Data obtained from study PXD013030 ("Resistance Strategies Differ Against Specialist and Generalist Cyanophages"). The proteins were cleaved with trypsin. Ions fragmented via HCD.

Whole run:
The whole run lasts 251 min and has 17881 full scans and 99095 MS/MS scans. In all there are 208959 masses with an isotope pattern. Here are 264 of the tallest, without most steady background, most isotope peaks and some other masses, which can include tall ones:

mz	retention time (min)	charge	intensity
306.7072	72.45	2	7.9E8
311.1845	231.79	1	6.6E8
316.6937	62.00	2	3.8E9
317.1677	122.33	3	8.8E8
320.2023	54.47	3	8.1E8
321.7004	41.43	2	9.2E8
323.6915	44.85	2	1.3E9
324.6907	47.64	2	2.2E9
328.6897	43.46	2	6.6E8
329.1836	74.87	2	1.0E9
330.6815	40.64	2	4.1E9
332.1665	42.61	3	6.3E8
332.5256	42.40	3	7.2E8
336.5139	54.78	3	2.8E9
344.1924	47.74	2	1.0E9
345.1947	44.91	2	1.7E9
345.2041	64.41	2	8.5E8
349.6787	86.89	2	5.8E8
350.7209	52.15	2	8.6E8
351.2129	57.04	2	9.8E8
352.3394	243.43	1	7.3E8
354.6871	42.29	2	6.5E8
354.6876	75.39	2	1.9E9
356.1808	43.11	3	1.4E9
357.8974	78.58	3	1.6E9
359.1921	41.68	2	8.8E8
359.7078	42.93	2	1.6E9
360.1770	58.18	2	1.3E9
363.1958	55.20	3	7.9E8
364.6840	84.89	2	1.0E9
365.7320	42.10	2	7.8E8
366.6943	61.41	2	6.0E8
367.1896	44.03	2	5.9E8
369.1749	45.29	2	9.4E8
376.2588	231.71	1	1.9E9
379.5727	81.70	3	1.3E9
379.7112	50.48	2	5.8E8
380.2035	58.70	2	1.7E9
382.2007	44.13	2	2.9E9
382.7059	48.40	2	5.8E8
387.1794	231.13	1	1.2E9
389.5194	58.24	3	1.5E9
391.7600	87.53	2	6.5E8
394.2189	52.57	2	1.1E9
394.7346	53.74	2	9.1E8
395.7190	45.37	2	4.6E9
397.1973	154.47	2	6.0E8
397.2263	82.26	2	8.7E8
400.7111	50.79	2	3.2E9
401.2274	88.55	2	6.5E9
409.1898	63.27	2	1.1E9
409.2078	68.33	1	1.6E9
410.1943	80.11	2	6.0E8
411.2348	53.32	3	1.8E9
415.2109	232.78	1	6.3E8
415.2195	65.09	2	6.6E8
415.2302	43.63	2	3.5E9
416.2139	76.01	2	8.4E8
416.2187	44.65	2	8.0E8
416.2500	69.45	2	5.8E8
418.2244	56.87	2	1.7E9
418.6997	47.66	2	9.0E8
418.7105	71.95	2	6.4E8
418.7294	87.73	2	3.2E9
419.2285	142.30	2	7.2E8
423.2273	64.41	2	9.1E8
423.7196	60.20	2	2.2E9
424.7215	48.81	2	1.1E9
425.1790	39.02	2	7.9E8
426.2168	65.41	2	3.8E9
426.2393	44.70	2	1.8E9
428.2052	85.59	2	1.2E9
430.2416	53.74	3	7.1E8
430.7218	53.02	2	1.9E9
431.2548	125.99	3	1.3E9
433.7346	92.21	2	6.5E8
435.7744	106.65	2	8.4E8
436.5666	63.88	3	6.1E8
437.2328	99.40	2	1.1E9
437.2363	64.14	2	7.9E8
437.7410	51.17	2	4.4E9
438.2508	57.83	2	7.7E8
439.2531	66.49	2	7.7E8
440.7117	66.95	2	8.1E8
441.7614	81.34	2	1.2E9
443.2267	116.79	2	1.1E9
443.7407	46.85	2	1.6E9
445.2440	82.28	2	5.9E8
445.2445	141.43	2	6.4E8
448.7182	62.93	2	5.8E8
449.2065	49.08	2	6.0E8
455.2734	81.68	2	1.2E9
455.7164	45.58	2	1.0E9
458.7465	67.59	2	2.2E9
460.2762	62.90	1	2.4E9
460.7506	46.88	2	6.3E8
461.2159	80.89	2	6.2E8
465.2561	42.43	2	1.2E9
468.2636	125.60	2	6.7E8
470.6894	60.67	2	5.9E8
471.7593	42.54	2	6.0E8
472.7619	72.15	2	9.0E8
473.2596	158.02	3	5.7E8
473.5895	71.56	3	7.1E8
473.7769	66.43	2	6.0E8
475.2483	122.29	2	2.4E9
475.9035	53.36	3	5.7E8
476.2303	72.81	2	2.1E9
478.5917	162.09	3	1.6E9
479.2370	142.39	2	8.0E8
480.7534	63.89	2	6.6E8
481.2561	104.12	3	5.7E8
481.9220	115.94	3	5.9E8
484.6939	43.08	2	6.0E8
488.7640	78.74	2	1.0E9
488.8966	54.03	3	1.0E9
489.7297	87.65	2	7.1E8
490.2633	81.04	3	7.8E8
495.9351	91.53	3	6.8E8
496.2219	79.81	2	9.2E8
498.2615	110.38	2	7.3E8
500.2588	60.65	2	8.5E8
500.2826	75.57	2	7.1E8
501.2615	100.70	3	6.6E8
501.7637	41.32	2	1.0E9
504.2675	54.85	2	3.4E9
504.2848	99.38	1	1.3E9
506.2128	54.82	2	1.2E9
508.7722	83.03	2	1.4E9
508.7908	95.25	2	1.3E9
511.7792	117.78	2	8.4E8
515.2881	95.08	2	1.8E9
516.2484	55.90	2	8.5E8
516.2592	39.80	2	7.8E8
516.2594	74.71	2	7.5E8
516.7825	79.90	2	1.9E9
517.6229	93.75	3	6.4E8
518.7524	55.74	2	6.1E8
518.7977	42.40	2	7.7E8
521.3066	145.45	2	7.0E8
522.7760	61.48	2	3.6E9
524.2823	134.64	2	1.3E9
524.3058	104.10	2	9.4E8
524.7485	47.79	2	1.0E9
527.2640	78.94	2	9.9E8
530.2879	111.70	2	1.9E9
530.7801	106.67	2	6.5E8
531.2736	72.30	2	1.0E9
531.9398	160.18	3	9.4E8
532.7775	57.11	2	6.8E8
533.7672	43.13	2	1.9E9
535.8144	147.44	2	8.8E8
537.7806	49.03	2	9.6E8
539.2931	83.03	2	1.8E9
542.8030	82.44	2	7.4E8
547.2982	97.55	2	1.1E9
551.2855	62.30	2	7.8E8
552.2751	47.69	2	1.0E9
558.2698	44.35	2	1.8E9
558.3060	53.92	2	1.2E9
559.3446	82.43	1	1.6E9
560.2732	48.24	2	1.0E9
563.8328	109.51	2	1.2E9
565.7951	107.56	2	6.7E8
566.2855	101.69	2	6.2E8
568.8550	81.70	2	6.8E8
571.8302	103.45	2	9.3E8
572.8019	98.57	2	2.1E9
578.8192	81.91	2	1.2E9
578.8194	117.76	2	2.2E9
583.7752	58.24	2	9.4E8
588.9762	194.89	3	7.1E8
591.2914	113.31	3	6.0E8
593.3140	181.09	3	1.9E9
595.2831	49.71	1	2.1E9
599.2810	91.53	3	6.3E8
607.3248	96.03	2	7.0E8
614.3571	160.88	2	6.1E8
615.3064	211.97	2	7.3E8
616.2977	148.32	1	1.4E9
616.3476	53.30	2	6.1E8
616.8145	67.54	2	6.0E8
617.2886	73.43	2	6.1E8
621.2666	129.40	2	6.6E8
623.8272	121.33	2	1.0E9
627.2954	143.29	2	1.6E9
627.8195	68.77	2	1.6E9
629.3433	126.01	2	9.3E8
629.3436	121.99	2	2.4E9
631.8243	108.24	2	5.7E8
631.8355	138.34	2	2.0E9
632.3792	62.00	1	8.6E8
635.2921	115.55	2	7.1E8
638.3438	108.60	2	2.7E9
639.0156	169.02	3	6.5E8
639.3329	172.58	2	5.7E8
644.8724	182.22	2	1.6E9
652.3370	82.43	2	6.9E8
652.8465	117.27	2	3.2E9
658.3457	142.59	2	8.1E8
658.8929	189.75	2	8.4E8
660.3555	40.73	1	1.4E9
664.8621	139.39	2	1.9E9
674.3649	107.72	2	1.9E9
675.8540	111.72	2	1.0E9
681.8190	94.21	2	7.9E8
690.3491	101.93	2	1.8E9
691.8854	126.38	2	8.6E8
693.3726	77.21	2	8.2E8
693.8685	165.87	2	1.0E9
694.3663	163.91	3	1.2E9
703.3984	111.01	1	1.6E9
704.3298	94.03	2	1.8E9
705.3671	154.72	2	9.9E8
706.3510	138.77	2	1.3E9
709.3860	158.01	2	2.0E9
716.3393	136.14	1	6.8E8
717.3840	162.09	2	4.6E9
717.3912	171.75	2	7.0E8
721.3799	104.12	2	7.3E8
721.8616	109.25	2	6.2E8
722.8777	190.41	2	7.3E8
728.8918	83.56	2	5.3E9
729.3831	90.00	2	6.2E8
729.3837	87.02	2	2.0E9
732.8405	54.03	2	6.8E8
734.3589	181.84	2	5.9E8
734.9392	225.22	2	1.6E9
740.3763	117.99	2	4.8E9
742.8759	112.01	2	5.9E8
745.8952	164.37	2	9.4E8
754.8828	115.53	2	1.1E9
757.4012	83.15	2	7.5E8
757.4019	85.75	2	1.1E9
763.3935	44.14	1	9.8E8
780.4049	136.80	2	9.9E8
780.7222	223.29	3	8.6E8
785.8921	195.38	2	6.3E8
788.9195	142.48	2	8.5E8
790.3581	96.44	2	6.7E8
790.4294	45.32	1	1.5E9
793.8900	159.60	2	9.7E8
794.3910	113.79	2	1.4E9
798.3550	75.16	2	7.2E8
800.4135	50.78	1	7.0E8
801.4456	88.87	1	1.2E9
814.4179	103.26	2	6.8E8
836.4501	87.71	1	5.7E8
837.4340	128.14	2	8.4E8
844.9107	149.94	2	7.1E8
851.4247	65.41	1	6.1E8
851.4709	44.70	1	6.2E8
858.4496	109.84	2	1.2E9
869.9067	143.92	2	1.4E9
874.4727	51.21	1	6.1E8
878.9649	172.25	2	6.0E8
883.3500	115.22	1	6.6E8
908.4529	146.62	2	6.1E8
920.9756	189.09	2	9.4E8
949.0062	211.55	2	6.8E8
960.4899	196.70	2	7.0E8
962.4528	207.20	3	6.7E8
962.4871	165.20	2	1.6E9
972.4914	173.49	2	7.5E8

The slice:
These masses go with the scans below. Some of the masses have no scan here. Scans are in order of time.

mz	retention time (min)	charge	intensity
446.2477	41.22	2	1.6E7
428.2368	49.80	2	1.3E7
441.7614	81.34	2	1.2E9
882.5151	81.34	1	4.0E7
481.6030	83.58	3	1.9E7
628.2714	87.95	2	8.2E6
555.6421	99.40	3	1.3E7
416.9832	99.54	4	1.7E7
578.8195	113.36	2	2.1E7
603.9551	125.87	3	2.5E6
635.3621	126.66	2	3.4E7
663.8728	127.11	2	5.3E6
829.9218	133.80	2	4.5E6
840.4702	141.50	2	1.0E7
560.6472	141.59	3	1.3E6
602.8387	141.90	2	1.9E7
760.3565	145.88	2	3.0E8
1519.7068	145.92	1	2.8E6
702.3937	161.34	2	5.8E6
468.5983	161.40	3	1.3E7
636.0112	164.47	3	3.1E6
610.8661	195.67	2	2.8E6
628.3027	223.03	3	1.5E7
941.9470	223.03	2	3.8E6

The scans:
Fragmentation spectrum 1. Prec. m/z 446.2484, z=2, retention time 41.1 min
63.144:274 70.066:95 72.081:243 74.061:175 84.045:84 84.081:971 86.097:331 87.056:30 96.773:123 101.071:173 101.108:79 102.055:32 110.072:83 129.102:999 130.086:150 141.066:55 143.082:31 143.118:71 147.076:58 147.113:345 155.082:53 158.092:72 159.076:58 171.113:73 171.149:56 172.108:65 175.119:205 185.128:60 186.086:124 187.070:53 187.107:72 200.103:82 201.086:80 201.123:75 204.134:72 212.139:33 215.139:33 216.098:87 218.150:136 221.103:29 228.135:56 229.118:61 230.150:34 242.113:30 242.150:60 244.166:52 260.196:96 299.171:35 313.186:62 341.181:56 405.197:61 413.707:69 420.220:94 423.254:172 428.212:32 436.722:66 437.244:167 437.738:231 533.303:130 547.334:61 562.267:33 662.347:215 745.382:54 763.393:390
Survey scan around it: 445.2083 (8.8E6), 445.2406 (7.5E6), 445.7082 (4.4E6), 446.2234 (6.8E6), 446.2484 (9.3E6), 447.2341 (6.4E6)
Peptide: KTEITGSR
How sure: 0.99
Fragment annotation:
74.06 immonium T
84.05 immonium E-H2O
84.08 immonium K-NH3
86.10 immonium L/I
101.11 a1
102.06 immonium E
158.09 y1-NH3
175.12 y1
212.14 b2-H2O
230.15 b2
341.18 b3-H2O
420.22 y4
437.24 p-H2O²⁺
437.74 p-NH3²⁺
533.30 y5
662.35 y6
745.38 y7-H2O
763.39 y7

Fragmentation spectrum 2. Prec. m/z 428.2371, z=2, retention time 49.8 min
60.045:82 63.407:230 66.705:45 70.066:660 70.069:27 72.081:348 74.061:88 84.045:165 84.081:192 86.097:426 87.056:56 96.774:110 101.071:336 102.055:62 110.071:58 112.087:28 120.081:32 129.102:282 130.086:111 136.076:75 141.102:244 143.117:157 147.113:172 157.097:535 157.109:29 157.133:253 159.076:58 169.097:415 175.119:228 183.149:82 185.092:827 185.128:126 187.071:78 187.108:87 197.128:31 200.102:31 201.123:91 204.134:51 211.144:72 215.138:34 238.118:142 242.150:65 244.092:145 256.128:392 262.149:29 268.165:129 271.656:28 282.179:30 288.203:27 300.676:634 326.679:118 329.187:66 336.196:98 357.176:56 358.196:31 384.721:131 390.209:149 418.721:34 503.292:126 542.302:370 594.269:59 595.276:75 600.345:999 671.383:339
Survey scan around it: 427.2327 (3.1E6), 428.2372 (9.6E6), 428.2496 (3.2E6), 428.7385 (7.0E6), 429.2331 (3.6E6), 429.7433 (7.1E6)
Peptide: SPAPIQSR
How sure: 0.99
Fragment annotation:
60.05 a1
70.07 immonium P
84.05 immonium Q-NH3
86.10 immonium L/I
101.07 immonium Q
112.09 immonium R-NH3
141.10 internal PA-CO
157.10 a2
157.11 y1-H2O
169.10 internal PA
175.12 y1
183.15 internal PI-CO
185.09 b2
211.14 internal PI
238.12 b3-H2O
242.15 internal IQ
256.13 b3
262.15 y2
282.18 internal API
300.68 y5²⁺
336.20 y6²⁺
384.72 y7²⁺
390.21 y3
503.29 y4
600.35 y5
671.38 y6

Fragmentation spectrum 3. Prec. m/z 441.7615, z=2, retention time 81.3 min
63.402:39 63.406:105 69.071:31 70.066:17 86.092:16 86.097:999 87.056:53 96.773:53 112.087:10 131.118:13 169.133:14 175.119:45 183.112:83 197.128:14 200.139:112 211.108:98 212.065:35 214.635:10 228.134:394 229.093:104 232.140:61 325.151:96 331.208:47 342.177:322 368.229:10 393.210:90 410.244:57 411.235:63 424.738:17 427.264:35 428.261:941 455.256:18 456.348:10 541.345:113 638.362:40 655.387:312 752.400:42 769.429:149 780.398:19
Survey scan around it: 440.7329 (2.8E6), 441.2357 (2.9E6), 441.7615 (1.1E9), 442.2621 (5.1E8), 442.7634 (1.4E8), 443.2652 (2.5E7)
Peptide: INNLPVGR
How sure: 0.99
Fragment annotation:
70.07 immonium P
86.10 immonium L/I
87.06 immonium N
112.09 immonium R-NH3
169.13 internal PV-CO
175.12 y1
197.13 internal PV
200.14 a2
211.11 b2-NH3
214.64 y4²⁺
228.13 b2
229.09 internal NN
232.14 y2
325.15 b3-NH3
331.21 y3
342.18 b3
411.24 y4-NH3
427.26 a4
428.26 y4
455.26 b4
541.35 y5
638.36 y6-NH3
655.39 y6
752.40 y7-NH3
769.43 y7

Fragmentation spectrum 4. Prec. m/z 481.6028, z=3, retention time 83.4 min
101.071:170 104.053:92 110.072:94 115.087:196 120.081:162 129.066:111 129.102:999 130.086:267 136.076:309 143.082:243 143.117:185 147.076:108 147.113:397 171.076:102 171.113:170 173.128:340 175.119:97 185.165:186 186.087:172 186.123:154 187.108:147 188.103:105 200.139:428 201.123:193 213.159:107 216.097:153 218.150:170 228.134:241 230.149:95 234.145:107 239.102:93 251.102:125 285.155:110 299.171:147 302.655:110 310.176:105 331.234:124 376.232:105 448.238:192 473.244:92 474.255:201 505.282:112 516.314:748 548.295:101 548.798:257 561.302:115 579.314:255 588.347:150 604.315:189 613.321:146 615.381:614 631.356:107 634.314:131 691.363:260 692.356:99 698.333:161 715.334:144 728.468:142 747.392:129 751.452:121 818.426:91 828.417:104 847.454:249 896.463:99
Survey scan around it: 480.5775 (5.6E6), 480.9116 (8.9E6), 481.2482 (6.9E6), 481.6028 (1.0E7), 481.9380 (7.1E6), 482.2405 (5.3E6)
Peptide: TKNQDQLVGQIAK
How sure: 0.99
Fragment annotation:
101.07 immonium Q
129.10 y1-H2O
130.09 y1-NH3
147.11 y1
200.14 y2-H2O
201.12 y2-NH3
218.15 y2
230.15 b2
285.16 internal VGQ
299.17 internal GQI
331.23 y3
516.31 y5
604.32 b11-H2O²⁺
613.32 b11²⁺
615.38 y6
715.33 b6
728.47 y7
828.42 b7

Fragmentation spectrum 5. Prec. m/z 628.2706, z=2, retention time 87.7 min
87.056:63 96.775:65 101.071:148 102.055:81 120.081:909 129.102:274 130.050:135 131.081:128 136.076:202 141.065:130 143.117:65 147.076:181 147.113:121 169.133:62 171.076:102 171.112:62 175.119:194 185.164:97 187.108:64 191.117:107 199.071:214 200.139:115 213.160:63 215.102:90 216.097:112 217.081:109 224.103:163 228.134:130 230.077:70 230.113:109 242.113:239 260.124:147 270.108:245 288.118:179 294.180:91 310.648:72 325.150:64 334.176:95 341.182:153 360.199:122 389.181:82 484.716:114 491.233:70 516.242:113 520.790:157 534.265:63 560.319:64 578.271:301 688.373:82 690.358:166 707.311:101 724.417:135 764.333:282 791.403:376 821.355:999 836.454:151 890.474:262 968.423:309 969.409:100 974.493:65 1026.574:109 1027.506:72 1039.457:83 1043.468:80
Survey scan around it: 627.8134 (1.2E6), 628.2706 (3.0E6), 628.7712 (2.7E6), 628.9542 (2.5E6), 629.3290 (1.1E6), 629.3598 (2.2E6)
Peptide: ESAFGGESMANR
How sure: 0.99
Fragment annotation:
87.06 immonium N
102.06 a1
120.08 immonium F
175.12 y1
199.07 b2-H2O
217.08 b2
260.12 a3
270.11 b3-H2O
288.12 b3
360.20 y3
484.72 y9²⁺
491.23 y4
578.27 y5
707.31 y6
764.33 y7
821.36 y8
968.42 y9
1039.46 y10

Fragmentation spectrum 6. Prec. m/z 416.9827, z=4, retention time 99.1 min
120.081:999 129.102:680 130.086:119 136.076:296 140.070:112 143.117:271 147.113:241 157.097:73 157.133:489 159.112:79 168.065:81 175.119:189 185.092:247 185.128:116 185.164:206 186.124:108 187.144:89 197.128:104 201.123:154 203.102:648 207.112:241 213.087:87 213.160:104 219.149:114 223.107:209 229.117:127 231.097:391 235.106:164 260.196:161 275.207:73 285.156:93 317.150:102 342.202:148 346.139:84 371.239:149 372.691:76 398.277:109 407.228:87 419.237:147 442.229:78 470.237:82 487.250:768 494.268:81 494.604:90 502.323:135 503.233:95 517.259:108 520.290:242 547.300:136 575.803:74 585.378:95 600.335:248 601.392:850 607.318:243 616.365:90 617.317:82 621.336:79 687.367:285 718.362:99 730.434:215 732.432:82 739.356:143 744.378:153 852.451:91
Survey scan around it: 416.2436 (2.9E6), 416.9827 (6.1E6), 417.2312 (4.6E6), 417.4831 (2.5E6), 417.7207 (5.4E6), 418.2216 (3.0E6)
Peptide: ALPSKEPVVHSFTPR
How sure: 0.55
Fragment annotation:
120.08 immonium F
157.13 a2
175.12 y1
185.13 b2
372.69 y6²⁺
442.23 internal PSKE
494.27 y13³⁺
494.60 y13³⁺ iso1
520.29 y4
575.80 y10-H2O²⁺
607.32 y5
744.38 y6

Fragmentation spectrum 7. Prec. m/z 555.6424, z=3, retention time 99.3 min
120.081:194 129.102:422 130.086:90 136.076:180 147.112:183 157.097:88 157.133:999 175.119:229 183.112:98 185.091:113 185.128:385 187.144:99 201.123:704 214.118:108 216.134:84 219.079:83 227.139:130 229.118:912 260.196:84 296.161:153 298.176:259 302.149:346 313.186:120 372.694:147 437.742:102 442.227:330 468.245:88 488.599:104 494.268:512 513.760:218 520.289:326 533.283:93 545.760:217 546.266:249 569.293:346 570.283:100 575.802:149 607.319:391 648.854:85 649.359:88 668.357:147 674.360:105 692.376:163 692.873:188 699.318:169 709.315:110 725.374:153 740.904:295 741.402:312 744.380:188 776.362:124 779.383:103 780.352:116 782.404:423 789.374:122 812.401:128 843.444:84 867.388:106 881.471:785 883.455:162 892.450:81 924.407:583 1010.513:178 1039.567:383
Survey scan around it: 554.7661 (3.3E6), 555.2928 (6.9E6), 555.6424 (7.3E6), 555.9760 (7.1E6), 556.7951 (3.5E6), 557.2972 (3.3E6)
Peptide: ALPSKEPVVHSFTPR
How sure: 0.99
Fragment annotation:
120.08 immonium F
157.13 a2
175.12 y1
185.13 b2
298.18 internal LPS
313.19 internal PSK
372.69 y6²⁺
442.23 internal PSKE
494.27 y13³⁺
520.29 y4
575.80 y10-H2O²⁺
607.32 y5
648.85 y11²⁺
649.36 y11²⁺ iso1
692.38 y12²⁺
692.87 y12²⁺ iso1
740.90 y13²⁺
741.40 y13²⁺ iso1
744.38 y6
843.44 y7
1039.57 y9

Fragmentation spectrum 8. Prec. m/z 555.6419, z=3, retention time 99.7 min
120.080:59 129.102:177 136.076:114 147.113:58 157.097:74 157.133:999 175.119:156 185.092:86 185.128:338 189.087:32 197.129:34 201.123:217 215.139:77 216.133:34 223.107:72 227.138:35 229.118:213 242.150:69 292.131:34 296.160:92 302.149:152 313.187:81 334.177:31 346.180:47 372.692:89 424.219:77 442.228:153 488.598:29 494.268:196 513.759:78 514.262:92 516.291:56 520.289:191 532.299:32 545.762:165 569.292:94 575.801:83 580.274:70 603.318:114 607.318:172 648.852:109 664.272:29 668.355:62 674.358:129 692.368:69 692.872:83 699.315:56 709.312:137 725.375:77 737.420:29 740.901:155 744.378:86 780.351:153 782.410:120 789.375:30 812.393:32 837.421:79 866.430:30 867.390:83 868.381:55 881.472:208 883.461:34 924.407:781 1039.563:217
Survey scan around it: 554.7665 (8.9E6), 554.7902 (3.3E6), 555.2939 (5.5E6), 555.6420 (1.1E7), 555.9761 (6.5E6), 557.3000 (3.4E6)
Same precursor as scan 7 and at about the same time. Shared peaks include that scan's y5, y6, y6²⁺, y9, y11²⁺, y12²⁺, y13²⁺ and y13³⁺.
Peptide: ALPSKEPVVHSFTPR
How sure: 0.99
Fragment annotation:
120.08 immonium F
157.13 a2
175.12 y1
185.13 b2
313.19 internal PSK
372.69 y6²⁺
442.23 internal PSKE
494.27 y13³⁺
520.29 y4
575.80 y10-H2O²⁺
607.32 y5
648.85 y11²⁺
692.37 y12²⁺
692.87 y12²⁺ iso1
740.90 y13²⁺
744.38 y6
1039.56 y9

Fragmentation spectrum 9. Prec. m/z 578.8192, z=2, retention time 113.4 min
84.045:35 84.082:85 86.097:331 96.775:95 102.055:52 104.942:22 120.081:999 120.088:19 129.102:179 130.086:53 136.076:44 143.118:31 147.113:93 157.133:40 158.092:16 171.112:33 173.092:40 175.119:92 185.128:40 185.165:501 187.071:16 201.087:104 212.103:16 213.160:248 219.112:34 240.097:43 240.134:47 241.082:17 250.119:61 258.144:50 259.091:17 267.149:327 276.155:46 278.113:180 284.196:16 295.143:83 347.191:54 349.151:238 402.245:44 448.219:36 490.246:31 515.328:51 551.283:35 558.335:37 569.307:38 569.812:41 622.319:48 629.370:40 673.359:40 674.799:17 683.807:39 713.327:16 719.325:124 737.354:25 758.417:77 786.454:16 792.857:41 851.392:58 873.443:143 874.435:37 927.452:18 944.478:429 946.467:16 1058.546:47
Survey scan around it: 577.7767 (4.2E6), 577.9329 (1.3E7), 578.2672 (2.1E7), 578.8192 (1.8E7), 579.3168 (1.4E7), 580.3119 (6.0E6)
Peptide: VLADENINIR
How sure: 0.99
Fragment annotation:
84.05 immonium E-H2O
86.10 immonium L/I
102.06 immonium E
158.09 y1-NH3
175.12 y1
185.17 a2
213.16 b2
284.20 b3
402.25 y3
515.33 y4
569.81 p-H2O²⁺
629.37 y5
758.42 y6
873.44 y7
927.45 y8-NH3
944.48 y8
Probable second peptide in the scan: FFAEEEKNDAGFAEK [z=3] - y1 147.11, y2 276.16, b2 295.14, y3 347.19, y5 551.28, y6 622.32, y8 851.39

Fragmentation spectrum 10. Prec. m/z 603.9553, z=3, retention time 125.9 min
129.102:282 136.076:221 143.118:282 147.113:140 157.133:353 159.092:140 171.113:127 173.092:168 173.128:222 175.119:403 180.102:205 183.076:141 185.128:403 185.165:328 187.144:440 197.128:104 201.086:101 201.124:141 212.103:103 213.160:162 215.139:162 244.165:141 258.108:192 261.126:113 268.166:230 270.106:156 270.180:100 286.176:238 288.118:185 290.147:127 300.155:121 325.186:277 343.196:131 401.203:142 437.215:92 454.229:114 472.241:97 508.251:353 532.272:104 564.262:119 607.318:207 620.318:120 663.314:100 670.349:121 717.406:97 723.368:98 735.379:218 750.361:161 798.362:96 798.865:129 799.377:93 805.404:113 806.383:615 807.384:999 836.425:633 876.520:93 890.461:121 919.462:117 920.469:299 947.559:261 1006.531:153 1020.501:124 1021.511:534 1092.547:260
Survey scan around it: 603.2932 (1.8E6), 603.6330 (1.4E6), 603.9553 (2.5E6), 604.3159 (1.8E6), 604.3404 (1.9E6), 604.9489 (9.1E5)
Peptide: LVDALMEEETLHHDR picked at isotope +2
How sure: 0.20
Not ruled out: LTNAQIQAM[+15.9949]WEAFDR, probability 0.20
Different peptides fit this precursor.
Fragment annotation (best match):
175.12 y1
185.17 a2
213.16 b2
290.15 y2
454.23 y7²⁺
564.26 y4
798.36 y13²⁺
798.87 y13²⁺ iso1

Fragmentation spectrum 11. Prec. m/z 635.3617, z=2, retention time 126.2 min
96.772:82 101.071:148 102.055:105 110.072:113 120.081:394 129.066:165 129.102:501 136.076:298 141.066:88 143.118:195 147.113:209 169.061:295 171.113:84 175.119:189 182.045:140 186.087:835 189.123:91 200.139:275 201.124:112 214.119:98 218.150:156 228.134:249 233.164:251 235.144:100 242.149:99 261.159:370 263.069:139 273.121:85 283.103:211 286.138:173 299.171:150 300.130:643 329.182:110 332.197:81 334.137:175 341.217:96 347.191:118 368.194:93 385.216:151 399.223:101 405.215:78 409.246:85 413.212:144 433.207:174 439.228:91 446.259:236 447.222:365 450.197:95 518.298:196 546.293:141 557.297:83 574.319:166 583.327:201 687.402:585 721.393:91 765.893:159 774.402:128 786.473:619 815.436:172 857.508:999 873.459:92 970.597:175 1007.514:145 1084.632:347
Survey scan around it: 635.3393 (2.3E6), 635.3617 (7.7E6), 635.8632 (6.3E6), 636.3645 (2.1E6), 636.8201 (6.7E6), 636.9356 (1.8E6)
Peptide: GQNLAVLQVEAK
How sure: 0.99
Fragment annotation:
101.07 immonium Q
102.06 immonium E
129.10 y1-H2O
143.12 internal AV-CO
147.11 y1
169.06 b2-NH3
171.11 internal AV
186.09 b2
200.14 y2-H2O
201.12 y2-NH3
218.15 y2
228.13 internal NL
242.15 internal LQ
283.10 b3-NH3
299.17 internal NLA
300.13 b3
329.18 y3-H2O
341.22 internal VLQ
347.19 y3
385.22 a4
413.21 b4
446.26 y4
557.30 y5-NH3
574.32 y5
687.40 y6
786.47 y7
857.51 y8
970.60 y9
1084.63 y10

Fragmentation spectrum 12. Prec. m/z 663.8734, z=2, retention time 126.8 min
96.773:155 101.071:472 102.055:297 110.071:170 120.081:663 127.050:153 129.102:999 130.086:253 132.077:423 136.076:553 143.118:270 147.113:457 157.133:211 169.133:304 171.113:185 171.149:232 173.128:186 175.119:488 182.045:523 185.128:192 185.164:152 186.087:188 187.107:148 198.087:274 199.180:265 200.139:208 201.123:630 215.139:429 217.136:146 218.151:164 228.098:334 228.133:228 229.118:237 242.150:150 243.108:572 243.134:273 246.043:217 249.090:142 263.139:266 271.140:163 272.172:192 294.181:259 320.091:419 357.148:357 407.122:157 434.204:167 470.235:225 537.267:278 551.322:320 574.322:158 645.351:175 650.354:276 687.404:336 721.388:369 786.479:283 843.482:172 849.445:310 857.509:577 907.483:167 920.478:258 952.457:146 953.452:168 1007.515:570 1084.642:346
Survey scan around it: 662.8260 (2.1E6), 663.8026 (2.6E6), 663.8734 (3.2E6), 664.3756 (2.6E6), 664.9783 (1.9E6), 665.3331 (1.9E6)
Relative to scan 11, the neutral mass is about 57.02 Da heavier. Shared peaks include that scan's y1, y2, y5, y6, y7, y8 and y10. Moved by the same mass: scan 11's b2 to 243.11, b3 to 357.15, b4 to 470.24.
Peptide: [+57.0215]-GQNLAVLQVEAK
How sure: 0.75
Fragment annotation:
101.07 immonium Q
102.06 immonium E
129.10 y1-H2O
130.09 y1-NH3
147.11 y1
200.14 y2-H2O
201.12 y2-NH3
218.15 y2
243.11 b2
357.15 b3
470.24 b4
574.32 y5
687.40 y6
786.48 y7
857.51 y8
1084.64 y10

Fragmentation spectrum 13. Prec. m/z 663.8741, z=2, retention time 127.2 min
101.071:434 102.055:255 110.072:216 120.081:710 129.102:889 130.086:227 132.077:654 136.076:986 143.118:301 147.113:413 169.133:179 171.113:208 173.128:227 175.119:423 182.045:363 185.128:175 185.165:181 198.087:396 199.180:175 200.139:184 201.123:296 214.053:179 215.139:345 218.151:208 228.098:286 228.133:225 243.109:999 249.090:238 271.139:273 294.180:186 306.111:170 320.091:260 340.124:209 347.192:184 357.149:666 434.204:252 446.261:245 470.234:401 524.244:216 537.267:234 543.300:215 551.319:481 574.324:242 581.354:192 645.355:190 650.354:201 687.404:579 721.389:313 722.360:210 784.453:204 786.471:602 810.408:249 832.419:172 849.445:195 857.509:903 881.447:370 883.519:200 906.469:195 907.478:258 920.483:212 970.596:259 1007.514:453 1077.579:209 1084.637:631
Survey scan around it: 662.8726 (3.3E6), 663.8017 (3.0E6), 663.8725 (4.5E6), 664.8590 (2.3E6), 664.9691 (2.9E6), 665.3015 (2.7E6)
Against scan 11, the neutral mass is about 57.02 Da heavier. The peaks in common include that scan's y3, y4, y5, y6, y7, y8, y9 and y10. Moved by the same mass: scan 11's b2 to 243.11, b3 to 357.15, b4 to 470.23.
Peptide: [+57.0215]-GQNLAVLQVEAK
How sure: 0.70
Fragment annotation:
101.07 immonium Q
102.06 immonium E
129.10 y1-H2O
130.09 y1-NH3
147.11 y1
200.14 y2-H2O
201.12 y2-NH3
218.15 y2
243.11 b2
340.12 b3-NH3
347.19 y3
357.15 b3
446.26 y4
470.23 b4
524.24 b5-NH3
574.32 y5
687.40 y6
786.47 y7
857.51 y8
970.60 y9
1084.64 y10

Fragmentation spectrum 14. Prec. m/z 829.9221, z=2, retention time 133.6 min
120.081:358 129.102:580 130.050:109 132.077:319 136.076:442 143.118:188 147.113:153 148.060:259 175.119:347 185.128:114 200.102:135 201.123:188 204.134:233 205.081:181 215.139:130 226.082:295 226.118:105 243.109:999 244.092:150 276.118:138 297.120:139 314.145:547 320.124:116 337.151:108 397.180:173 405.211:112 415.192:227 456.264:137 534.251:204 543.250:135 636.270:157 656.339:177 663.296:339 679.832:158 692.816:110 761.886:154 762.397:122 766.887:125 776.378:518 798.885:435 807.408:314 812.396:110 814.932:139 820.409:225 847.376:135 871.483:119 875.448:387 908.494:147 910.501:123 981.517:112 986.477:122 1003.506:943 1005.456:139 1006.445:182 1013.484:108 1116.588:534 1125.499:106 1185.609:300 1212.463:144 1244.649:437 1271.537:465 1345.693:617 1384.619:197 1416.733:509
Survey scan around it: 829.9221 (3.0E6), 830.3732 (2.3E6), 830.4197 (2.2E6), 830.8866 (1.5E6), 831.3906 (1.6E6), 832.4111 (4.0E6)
Peptide: NQATQIQVLEETER
How sure: 0.99
Fragment annotation:
175.12 y1
200.10 internal QA
226.08 b2-NH3
243.11 b2
297.12 b3-NH3
314.15 b3
397.18 b4-H2O
405.21 y3
415.19 b4
534.25 y4
543.25 b5
656.34 b6
663.30 y5
776.38 y6
875.45 y7
986.48 y8-NH3
1003.51 y8
1116.59 y9
1244.65 y10
1345.69 y11
1416.73 y12

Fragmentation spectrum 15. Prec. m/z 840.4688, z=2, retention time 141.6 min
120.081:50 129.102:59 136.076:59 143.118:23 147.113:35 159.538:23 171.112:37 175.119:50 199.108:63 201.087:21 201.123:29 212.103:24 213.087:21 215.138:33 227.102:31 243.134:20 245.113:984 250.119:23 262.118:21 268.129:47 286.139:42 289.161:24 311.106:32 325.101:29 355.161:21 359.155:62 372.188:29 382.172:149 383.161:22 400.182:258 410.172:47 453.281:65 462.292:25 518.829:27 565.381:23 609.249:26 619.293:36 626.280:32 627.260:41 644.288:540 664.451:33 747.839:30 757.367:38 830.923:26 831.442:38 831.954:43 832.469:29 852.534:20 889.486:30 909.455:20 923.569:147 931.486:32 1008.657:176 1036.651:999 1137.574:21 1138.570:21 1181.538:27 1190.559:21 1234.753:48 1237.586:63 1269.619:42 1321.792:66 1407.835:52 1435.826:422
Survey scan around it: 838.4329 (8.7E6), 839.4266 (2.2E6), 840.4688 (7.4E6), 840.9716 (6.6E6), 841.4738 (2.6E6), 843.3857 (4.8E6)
Peptide: RPIVVVSTAIPTSNPE
How sure: 0.99
Fragment annotation:
171.11 internal PT-CO
199.11 internal PT
212.10 internal NP
227.10 y2-H2O
245.11 y2
268.13 internal PTS-H2O
286.14 internal PTS
359.16 y3
400.18 internal PTSN
453.28 b9-H2O²⁺
462.29 b9²⁺
518.83 b10²⁺
565.38 b5
626.28 y6-H2O
627.26 y6-NH3
644.29 y6
664.45 b6
757.37 y7
831.95 p-NH3²⁺
852.53 b8
923.57 b9
1008.66 a10
1036.65 b10
1234.75 b12
1321.79 b13
1407.84 a14
1435.83 b14

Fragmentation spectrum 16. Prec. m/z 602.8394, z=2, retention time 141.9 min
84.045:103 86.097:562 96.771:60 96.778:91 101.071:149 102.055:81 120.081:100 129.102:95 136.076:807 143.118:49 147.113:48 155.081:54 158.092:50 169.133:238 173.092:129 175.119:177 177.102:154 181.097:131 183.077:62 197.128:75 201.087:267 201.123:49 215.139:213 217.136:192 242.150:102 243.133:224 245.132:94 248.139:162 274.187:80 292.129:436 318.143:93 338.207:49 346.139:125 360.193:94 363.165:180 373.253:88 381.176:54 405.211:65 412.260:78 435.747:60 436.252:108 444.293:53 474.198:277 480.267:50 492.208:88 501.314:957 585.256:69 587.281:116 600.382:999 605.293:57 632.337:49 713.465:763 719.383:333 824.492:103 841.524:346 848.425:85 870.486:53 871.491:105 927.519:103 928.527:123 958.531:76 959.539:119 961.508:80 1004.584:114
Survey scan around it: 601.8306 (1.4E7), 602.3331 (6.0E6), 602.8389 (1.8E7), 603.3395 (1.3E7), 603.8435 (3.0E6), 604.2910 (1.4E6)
Peptide: EAYQLVGAVVR
How sure: 0.99
Fragment annotation:
84.05 immonium E-H2O
86.10 immonium L/I
101.07 immonium Q
102.06 a1
136.08 immonium Y
158.09 y1-NH3
173.09 a2
175.12 y1
183.08 b2-H2O
201.09 b2
242.15 internal QL
274.19 y2
292.13 internal YQ
346.14 b3-H2O
363.17 internal AYQ
373.25 y3
405.21 internal YQL
444.29 y4
474.20 b4-H2O
492.21 b4
501.31 y5
587.28 b5-H2O
600.38 y6
605.29 b5
713.47 y7
824.49 y8-NH3
841.52 y8
1004.58 y9

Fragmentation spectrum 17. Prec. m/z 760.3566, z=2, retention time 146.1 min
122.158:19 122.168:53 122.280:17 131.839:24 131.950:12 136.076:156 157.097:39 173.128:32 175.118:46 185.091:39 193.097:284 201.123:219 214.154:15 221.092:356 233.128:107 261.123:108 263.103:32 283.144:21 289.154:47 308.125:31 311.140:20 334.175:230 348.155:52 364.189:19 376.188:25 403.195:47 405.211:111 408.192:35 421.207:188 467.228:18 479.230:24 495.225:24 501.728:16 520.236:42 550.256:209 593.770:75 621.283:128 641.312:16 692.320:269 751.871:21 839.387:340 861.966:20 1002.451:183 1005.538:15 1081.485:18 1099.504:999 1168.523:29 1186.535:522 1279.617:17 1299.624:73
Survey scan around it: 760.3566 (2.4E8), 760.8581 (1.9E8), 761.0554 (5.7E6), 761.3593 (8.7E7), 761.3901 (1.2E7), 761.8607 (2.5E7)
Peptide: GYISPYFATDTER
How sure: 0.99
Fragment annotation:
136.08 immonium Y
157.10 internal SP-CO
173.13 internal IS-CO
175.12 y1
185.09 internal SP
193.10 a2
201.12 internal IS
221.09 b2
233.13 internal PY-CO
261.12 internal PY
283.14 internal YF-CO
311.14 internal YF
334.18 b3
348.16 internal SPY
364.19 internal YIS
403.20 b4-H2O
405.21 y3
408.19 internal PYF
421.21 b4
479.23 internal PYFA
495.23 internal SPYF
501.73 y8²⁺
520.24 y4
550.26 y9²⁺
593.77 y10²⁺
621.28 y5
641.31 y11-H2O²⁺
692.32 y6
839.39 y7
1002.45 y8
1081.49 y9-H2O
1099.50 y9
1168.52 y10-H2O
1186.54 y10
1299.62 y11

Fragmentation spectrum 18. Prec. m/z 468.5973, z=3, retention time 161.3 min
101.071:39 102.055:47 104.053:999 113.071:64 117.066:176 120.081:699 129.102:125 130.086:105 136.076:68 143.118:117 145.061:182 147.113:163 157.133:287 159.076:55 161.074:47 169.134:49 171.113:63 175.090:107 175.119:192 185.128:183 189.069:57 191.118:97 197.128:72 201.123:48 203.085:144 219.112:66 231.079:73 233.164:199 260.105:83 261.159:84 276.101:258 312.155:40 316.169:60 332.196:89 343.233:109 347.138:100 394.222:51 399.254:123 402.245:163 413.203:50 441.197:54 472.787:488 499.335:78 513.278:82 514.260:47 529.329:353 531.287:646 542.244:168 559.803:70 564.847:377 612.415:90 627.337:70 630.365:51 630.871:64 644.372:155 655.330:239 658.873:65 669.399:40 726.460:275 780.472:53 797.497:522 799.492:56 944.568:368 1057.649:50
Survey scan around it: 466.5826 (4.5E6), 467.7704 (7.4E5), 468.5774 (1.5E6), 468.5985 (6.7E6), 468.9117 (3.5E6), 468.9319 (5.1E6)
Peptide: SGMALFANLRPVK
How sure: 0.99
Fragment annotation:
104.05 immonium M
117.07 a2
120.08 immonium F
129.10 y1-H2O
130.09 y1-NH3
145.06 b2
147.11 y1
157.13 internal AL-CO
161.07 internal GM-CO
169.13 internal PV-CO
175.09 internal MA-CO
185.13 internal AL
189.07 internal GM
191.12 internal FA-CO
197.13 internal PV
203.09 internal MA
219.11 internal FA
233.16 internal LF-CO
260.11 internal GMA
261.16 internal LF
276.10 b3
316.17 internal MAL
332.20 internal ALF
343.23 y3
347.14 b4
399.25 y7²⁺
472.79 y8²⁺
499.34 y4
529.33 y9²⁺
564.85 y10²⁺
612.42 y5
630.37 y11²⁺
630.87 y11²⁺ iso1
658.87 y12²⁺
726.46 y6
780.47 y7-NH3
797.50 y7
944.57 y8
1057.65 y9

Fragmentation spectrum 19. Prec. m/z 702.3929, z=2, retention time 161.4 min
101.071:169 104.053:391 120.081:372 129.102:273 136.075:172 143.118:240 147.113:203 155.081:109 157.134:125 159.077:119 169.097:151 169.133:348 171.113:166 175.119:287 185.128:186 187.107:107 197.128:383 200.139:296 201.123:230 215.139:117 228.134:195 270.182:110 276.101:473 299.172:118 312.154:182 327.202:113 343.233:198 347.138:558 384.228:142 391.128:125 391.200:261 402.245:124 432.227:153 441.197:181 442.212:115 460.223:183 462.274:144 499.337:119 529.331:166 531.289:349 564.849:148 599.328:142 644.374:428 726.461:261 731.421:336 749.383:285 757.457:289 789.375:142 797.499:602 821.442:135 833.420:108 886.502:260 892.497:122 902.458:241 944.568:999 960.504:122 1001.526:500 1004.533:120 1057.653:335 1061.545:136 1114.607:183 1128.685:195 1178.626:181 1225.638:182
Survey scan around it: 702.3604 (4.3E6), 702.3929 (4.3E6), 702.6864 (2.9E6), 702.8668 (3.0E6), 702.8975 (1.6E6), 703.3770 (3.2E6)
The same neutral mass as scan 18, at another charge and at about the same time. The peaks in common include that scan's y3, y4, y6, y7, y8, y9, y9²⁺ and y10²⁺.
Peptide: SGMALFANLRPVK
How sure: 0.99
Fragment annotation:
104.05 immonium M
120.08 immonium F
129.10 y1-H2O
147.11 y1
276.10 b3
299.17 internal ANL
343.23 y3
347.14 b4
432.23 a5
442.21 b5-H2O
460.22 b5
499.34 y4
529.33 y9²⁺
564.85 y10²⁺
726.46 y6
797.50 y7
944.57 y8
1057.65 y9
1128.69 y10

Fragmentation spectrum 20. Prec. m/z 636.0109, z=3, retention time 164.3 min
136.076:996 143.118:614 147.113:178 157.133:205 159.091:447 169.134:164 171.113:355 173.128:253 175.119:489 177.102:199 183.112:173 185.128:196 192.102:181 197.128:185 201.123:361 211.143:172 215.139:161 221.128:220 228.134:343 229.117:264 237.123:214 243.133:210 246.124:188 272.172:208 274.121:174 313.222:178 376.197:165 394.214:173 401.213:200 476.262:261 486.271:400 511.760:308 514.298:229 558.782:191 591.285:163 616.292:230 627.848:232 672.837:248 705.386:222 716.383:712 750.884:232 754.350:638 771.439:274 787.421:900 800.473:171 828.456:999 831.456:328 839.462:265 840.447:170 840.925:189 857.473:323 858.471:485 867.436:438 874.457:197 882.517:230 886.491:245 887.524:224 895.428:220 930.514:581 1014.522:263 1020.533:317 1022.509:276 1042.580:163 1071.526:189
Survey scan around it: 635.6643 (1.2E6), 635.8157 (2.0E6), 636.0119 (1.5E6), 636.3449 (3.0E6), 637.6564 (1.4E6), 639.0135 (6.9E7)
Peptide: KALSIDAGTYVAGFSHLR
How sure: 0.90
Fragment annotation:
136.08 immonium Y
175.12 y1
183.11 b2-NH3
228.13 internal VAG
313.22 b3
394.21 y7²⁺
716.38 y6
787.42 y7
839.46 b9-H2O
840.45 b9-NH3
857.47 b9
886.49 y8
1020.53 b10

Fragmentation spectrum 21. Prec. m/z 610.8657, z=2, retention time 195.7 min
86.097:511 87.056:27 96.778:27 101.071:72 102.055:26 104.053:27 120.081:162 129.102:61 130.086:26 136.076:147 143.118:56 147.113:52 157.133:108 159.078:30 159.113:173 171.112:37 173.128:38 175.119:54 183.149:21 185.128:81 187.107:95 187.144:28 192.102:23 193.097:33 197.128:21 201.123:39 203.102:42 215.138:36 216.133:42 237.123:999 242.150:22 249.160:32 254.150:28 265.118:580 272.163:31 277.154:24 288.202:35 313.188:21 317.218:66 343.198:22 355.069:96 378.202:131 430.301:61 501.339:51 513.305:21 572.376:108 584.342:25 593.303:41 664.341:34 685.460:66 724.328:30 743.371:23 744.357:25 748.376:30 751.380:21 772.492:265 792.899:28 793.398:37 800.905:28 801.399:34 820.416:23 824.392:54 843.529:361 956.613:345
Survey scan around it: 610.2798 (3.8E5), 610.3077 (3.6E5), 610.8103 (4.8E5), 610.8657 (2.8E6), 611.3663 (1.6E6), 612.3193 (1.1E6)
Peptide: TYLASLAALGIK
How sure: 0.99
Fragment annotation:
86.10 immonium L/I
129.10 y1-H2O
130.09 y1-NH3
136.08 immonium Y
143.12 internal LG-CO
147.11 y1
157.13 internal LA-CO
159.08 internal AS
171.11 internal LG
173.13 internal SL-CO
185.13 internal LA
201.12 internal SL
237.12 a2
242.15 internal ALG
249.16 internal YL-CO
265.12 b2
277.15 internal YL
313.19 internal AALG
317.22 y3
343.20 internal ASLA
378.20 b3
430.30 y4
501.34 y5
572.38 y6
685.46 y7
772.49 y8
843.53 y9
956.61 y10

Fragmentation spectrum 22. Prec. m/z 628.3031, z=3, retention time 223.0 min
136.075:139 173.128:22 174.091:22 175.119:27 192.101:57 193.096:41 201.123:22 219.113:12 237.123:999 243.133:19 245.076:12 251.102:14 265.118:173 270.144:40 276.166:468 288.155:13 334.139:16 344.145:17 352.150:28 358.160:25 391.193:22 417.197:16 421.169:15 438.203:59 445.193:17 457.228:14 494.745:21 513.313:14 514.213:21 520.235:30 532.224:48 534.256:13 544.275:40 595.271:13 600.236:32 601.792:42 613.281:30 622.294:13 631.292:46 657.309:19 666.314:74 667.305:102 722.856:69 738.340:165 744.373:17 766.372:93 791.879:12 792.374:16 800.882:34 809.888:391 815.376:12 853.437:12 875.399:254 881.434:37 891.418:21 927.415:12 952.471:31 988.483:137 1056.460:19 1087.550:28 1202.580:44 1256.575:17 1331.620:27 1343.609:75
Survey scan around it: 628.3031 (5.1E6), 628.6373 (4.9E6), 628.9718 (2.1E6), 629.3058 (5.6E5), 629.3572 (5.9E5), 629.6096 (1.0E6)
Peptide: TYSSLEDVIHAFEDTR
How sure: 0.90
Fragment annotation:
136.08 immonium Y
173.13 internal SL-CO
175.12 y1
201.12 internal SL
219.11 internal AF
237.12 a2
243.13 internal LE
245.08 internal ED
251.10 internal YS
265.12 b2
270.14 internal SSL-H2O
276.17 y2
288.16 internal SSL
334.14 b3-H2O
344.15 internal EDV
352.15 b3
358.16 internal LED
391.19 y3
417.20 internal SSLE
421.17 b4-H2O
438.20 y7²⁺
445.19 internal SLED
457.23 internal LEDV
494.75 y8²⁺
520.24 y4
534.26 b5-H2O
544.28 y9²⁺
601.79 y10²⁺
622.29 p-H2O³⁺
657.31 y11-H2O²⁺
666.31 y11²⁺
667.31 y5
722.86 y12²⁺
738.34 y6
766.37 y13²⁺
800.88 y14-H2O²⁺
809.89 y14²⁺
875.40 y7
891.42 y15²⁺
988.48 y8
1087.55 y9
1202.58 y10
1331.62 y11

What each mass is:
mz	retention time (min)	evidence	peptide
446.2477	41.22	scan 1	KTEITGSR
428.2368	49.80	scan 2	SPAPIQSR
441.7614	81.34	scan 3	INNLPVGR
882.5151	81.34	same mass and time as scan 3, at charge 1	INNLPVGR
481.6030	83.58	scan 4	TKNQDQLVGQIAK
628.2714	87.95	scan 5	ESAFGGESMANR
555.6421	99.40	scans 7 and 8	ALPSKEPVVHSFTPR
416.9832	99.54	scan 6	ALPSKEPVVHSFTPR (uncertain)
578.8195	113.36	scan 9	VLADENINIR
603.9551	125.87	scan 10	LVDALMEEETLHHDR picked at isotope +2 (only a guess)
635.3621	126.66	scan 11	GQNLAVLQVEAK
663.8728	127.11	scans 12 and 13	[+57.0215]-GQNLAVLQVEAK (uncertain)
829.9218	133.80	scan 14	NQATQIQVLEETER
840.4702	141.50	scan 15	RPIVVVSTAIPTSNPE
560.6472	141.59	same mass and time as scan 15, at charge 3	RPIVVVSTAIPTSNPE
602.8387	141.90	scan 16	EAYQLVGAVVR
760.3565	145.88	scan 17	GYISPYFATDTER
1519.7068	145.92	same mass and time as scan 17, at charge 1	GYISPYFATDTER
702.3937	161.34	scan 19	SGMALFANLRPVK
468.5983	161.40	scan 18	SGMALFANLRPVK
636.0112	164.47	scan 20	KALSIDAGTYVAGFSHLR
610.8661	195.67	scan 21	TYLASLAALGIK
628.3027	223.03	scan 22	TYSSLEDVIHAFEDTR
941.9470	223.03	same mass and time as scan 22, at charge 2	TYSSLEDVIHAFEDTR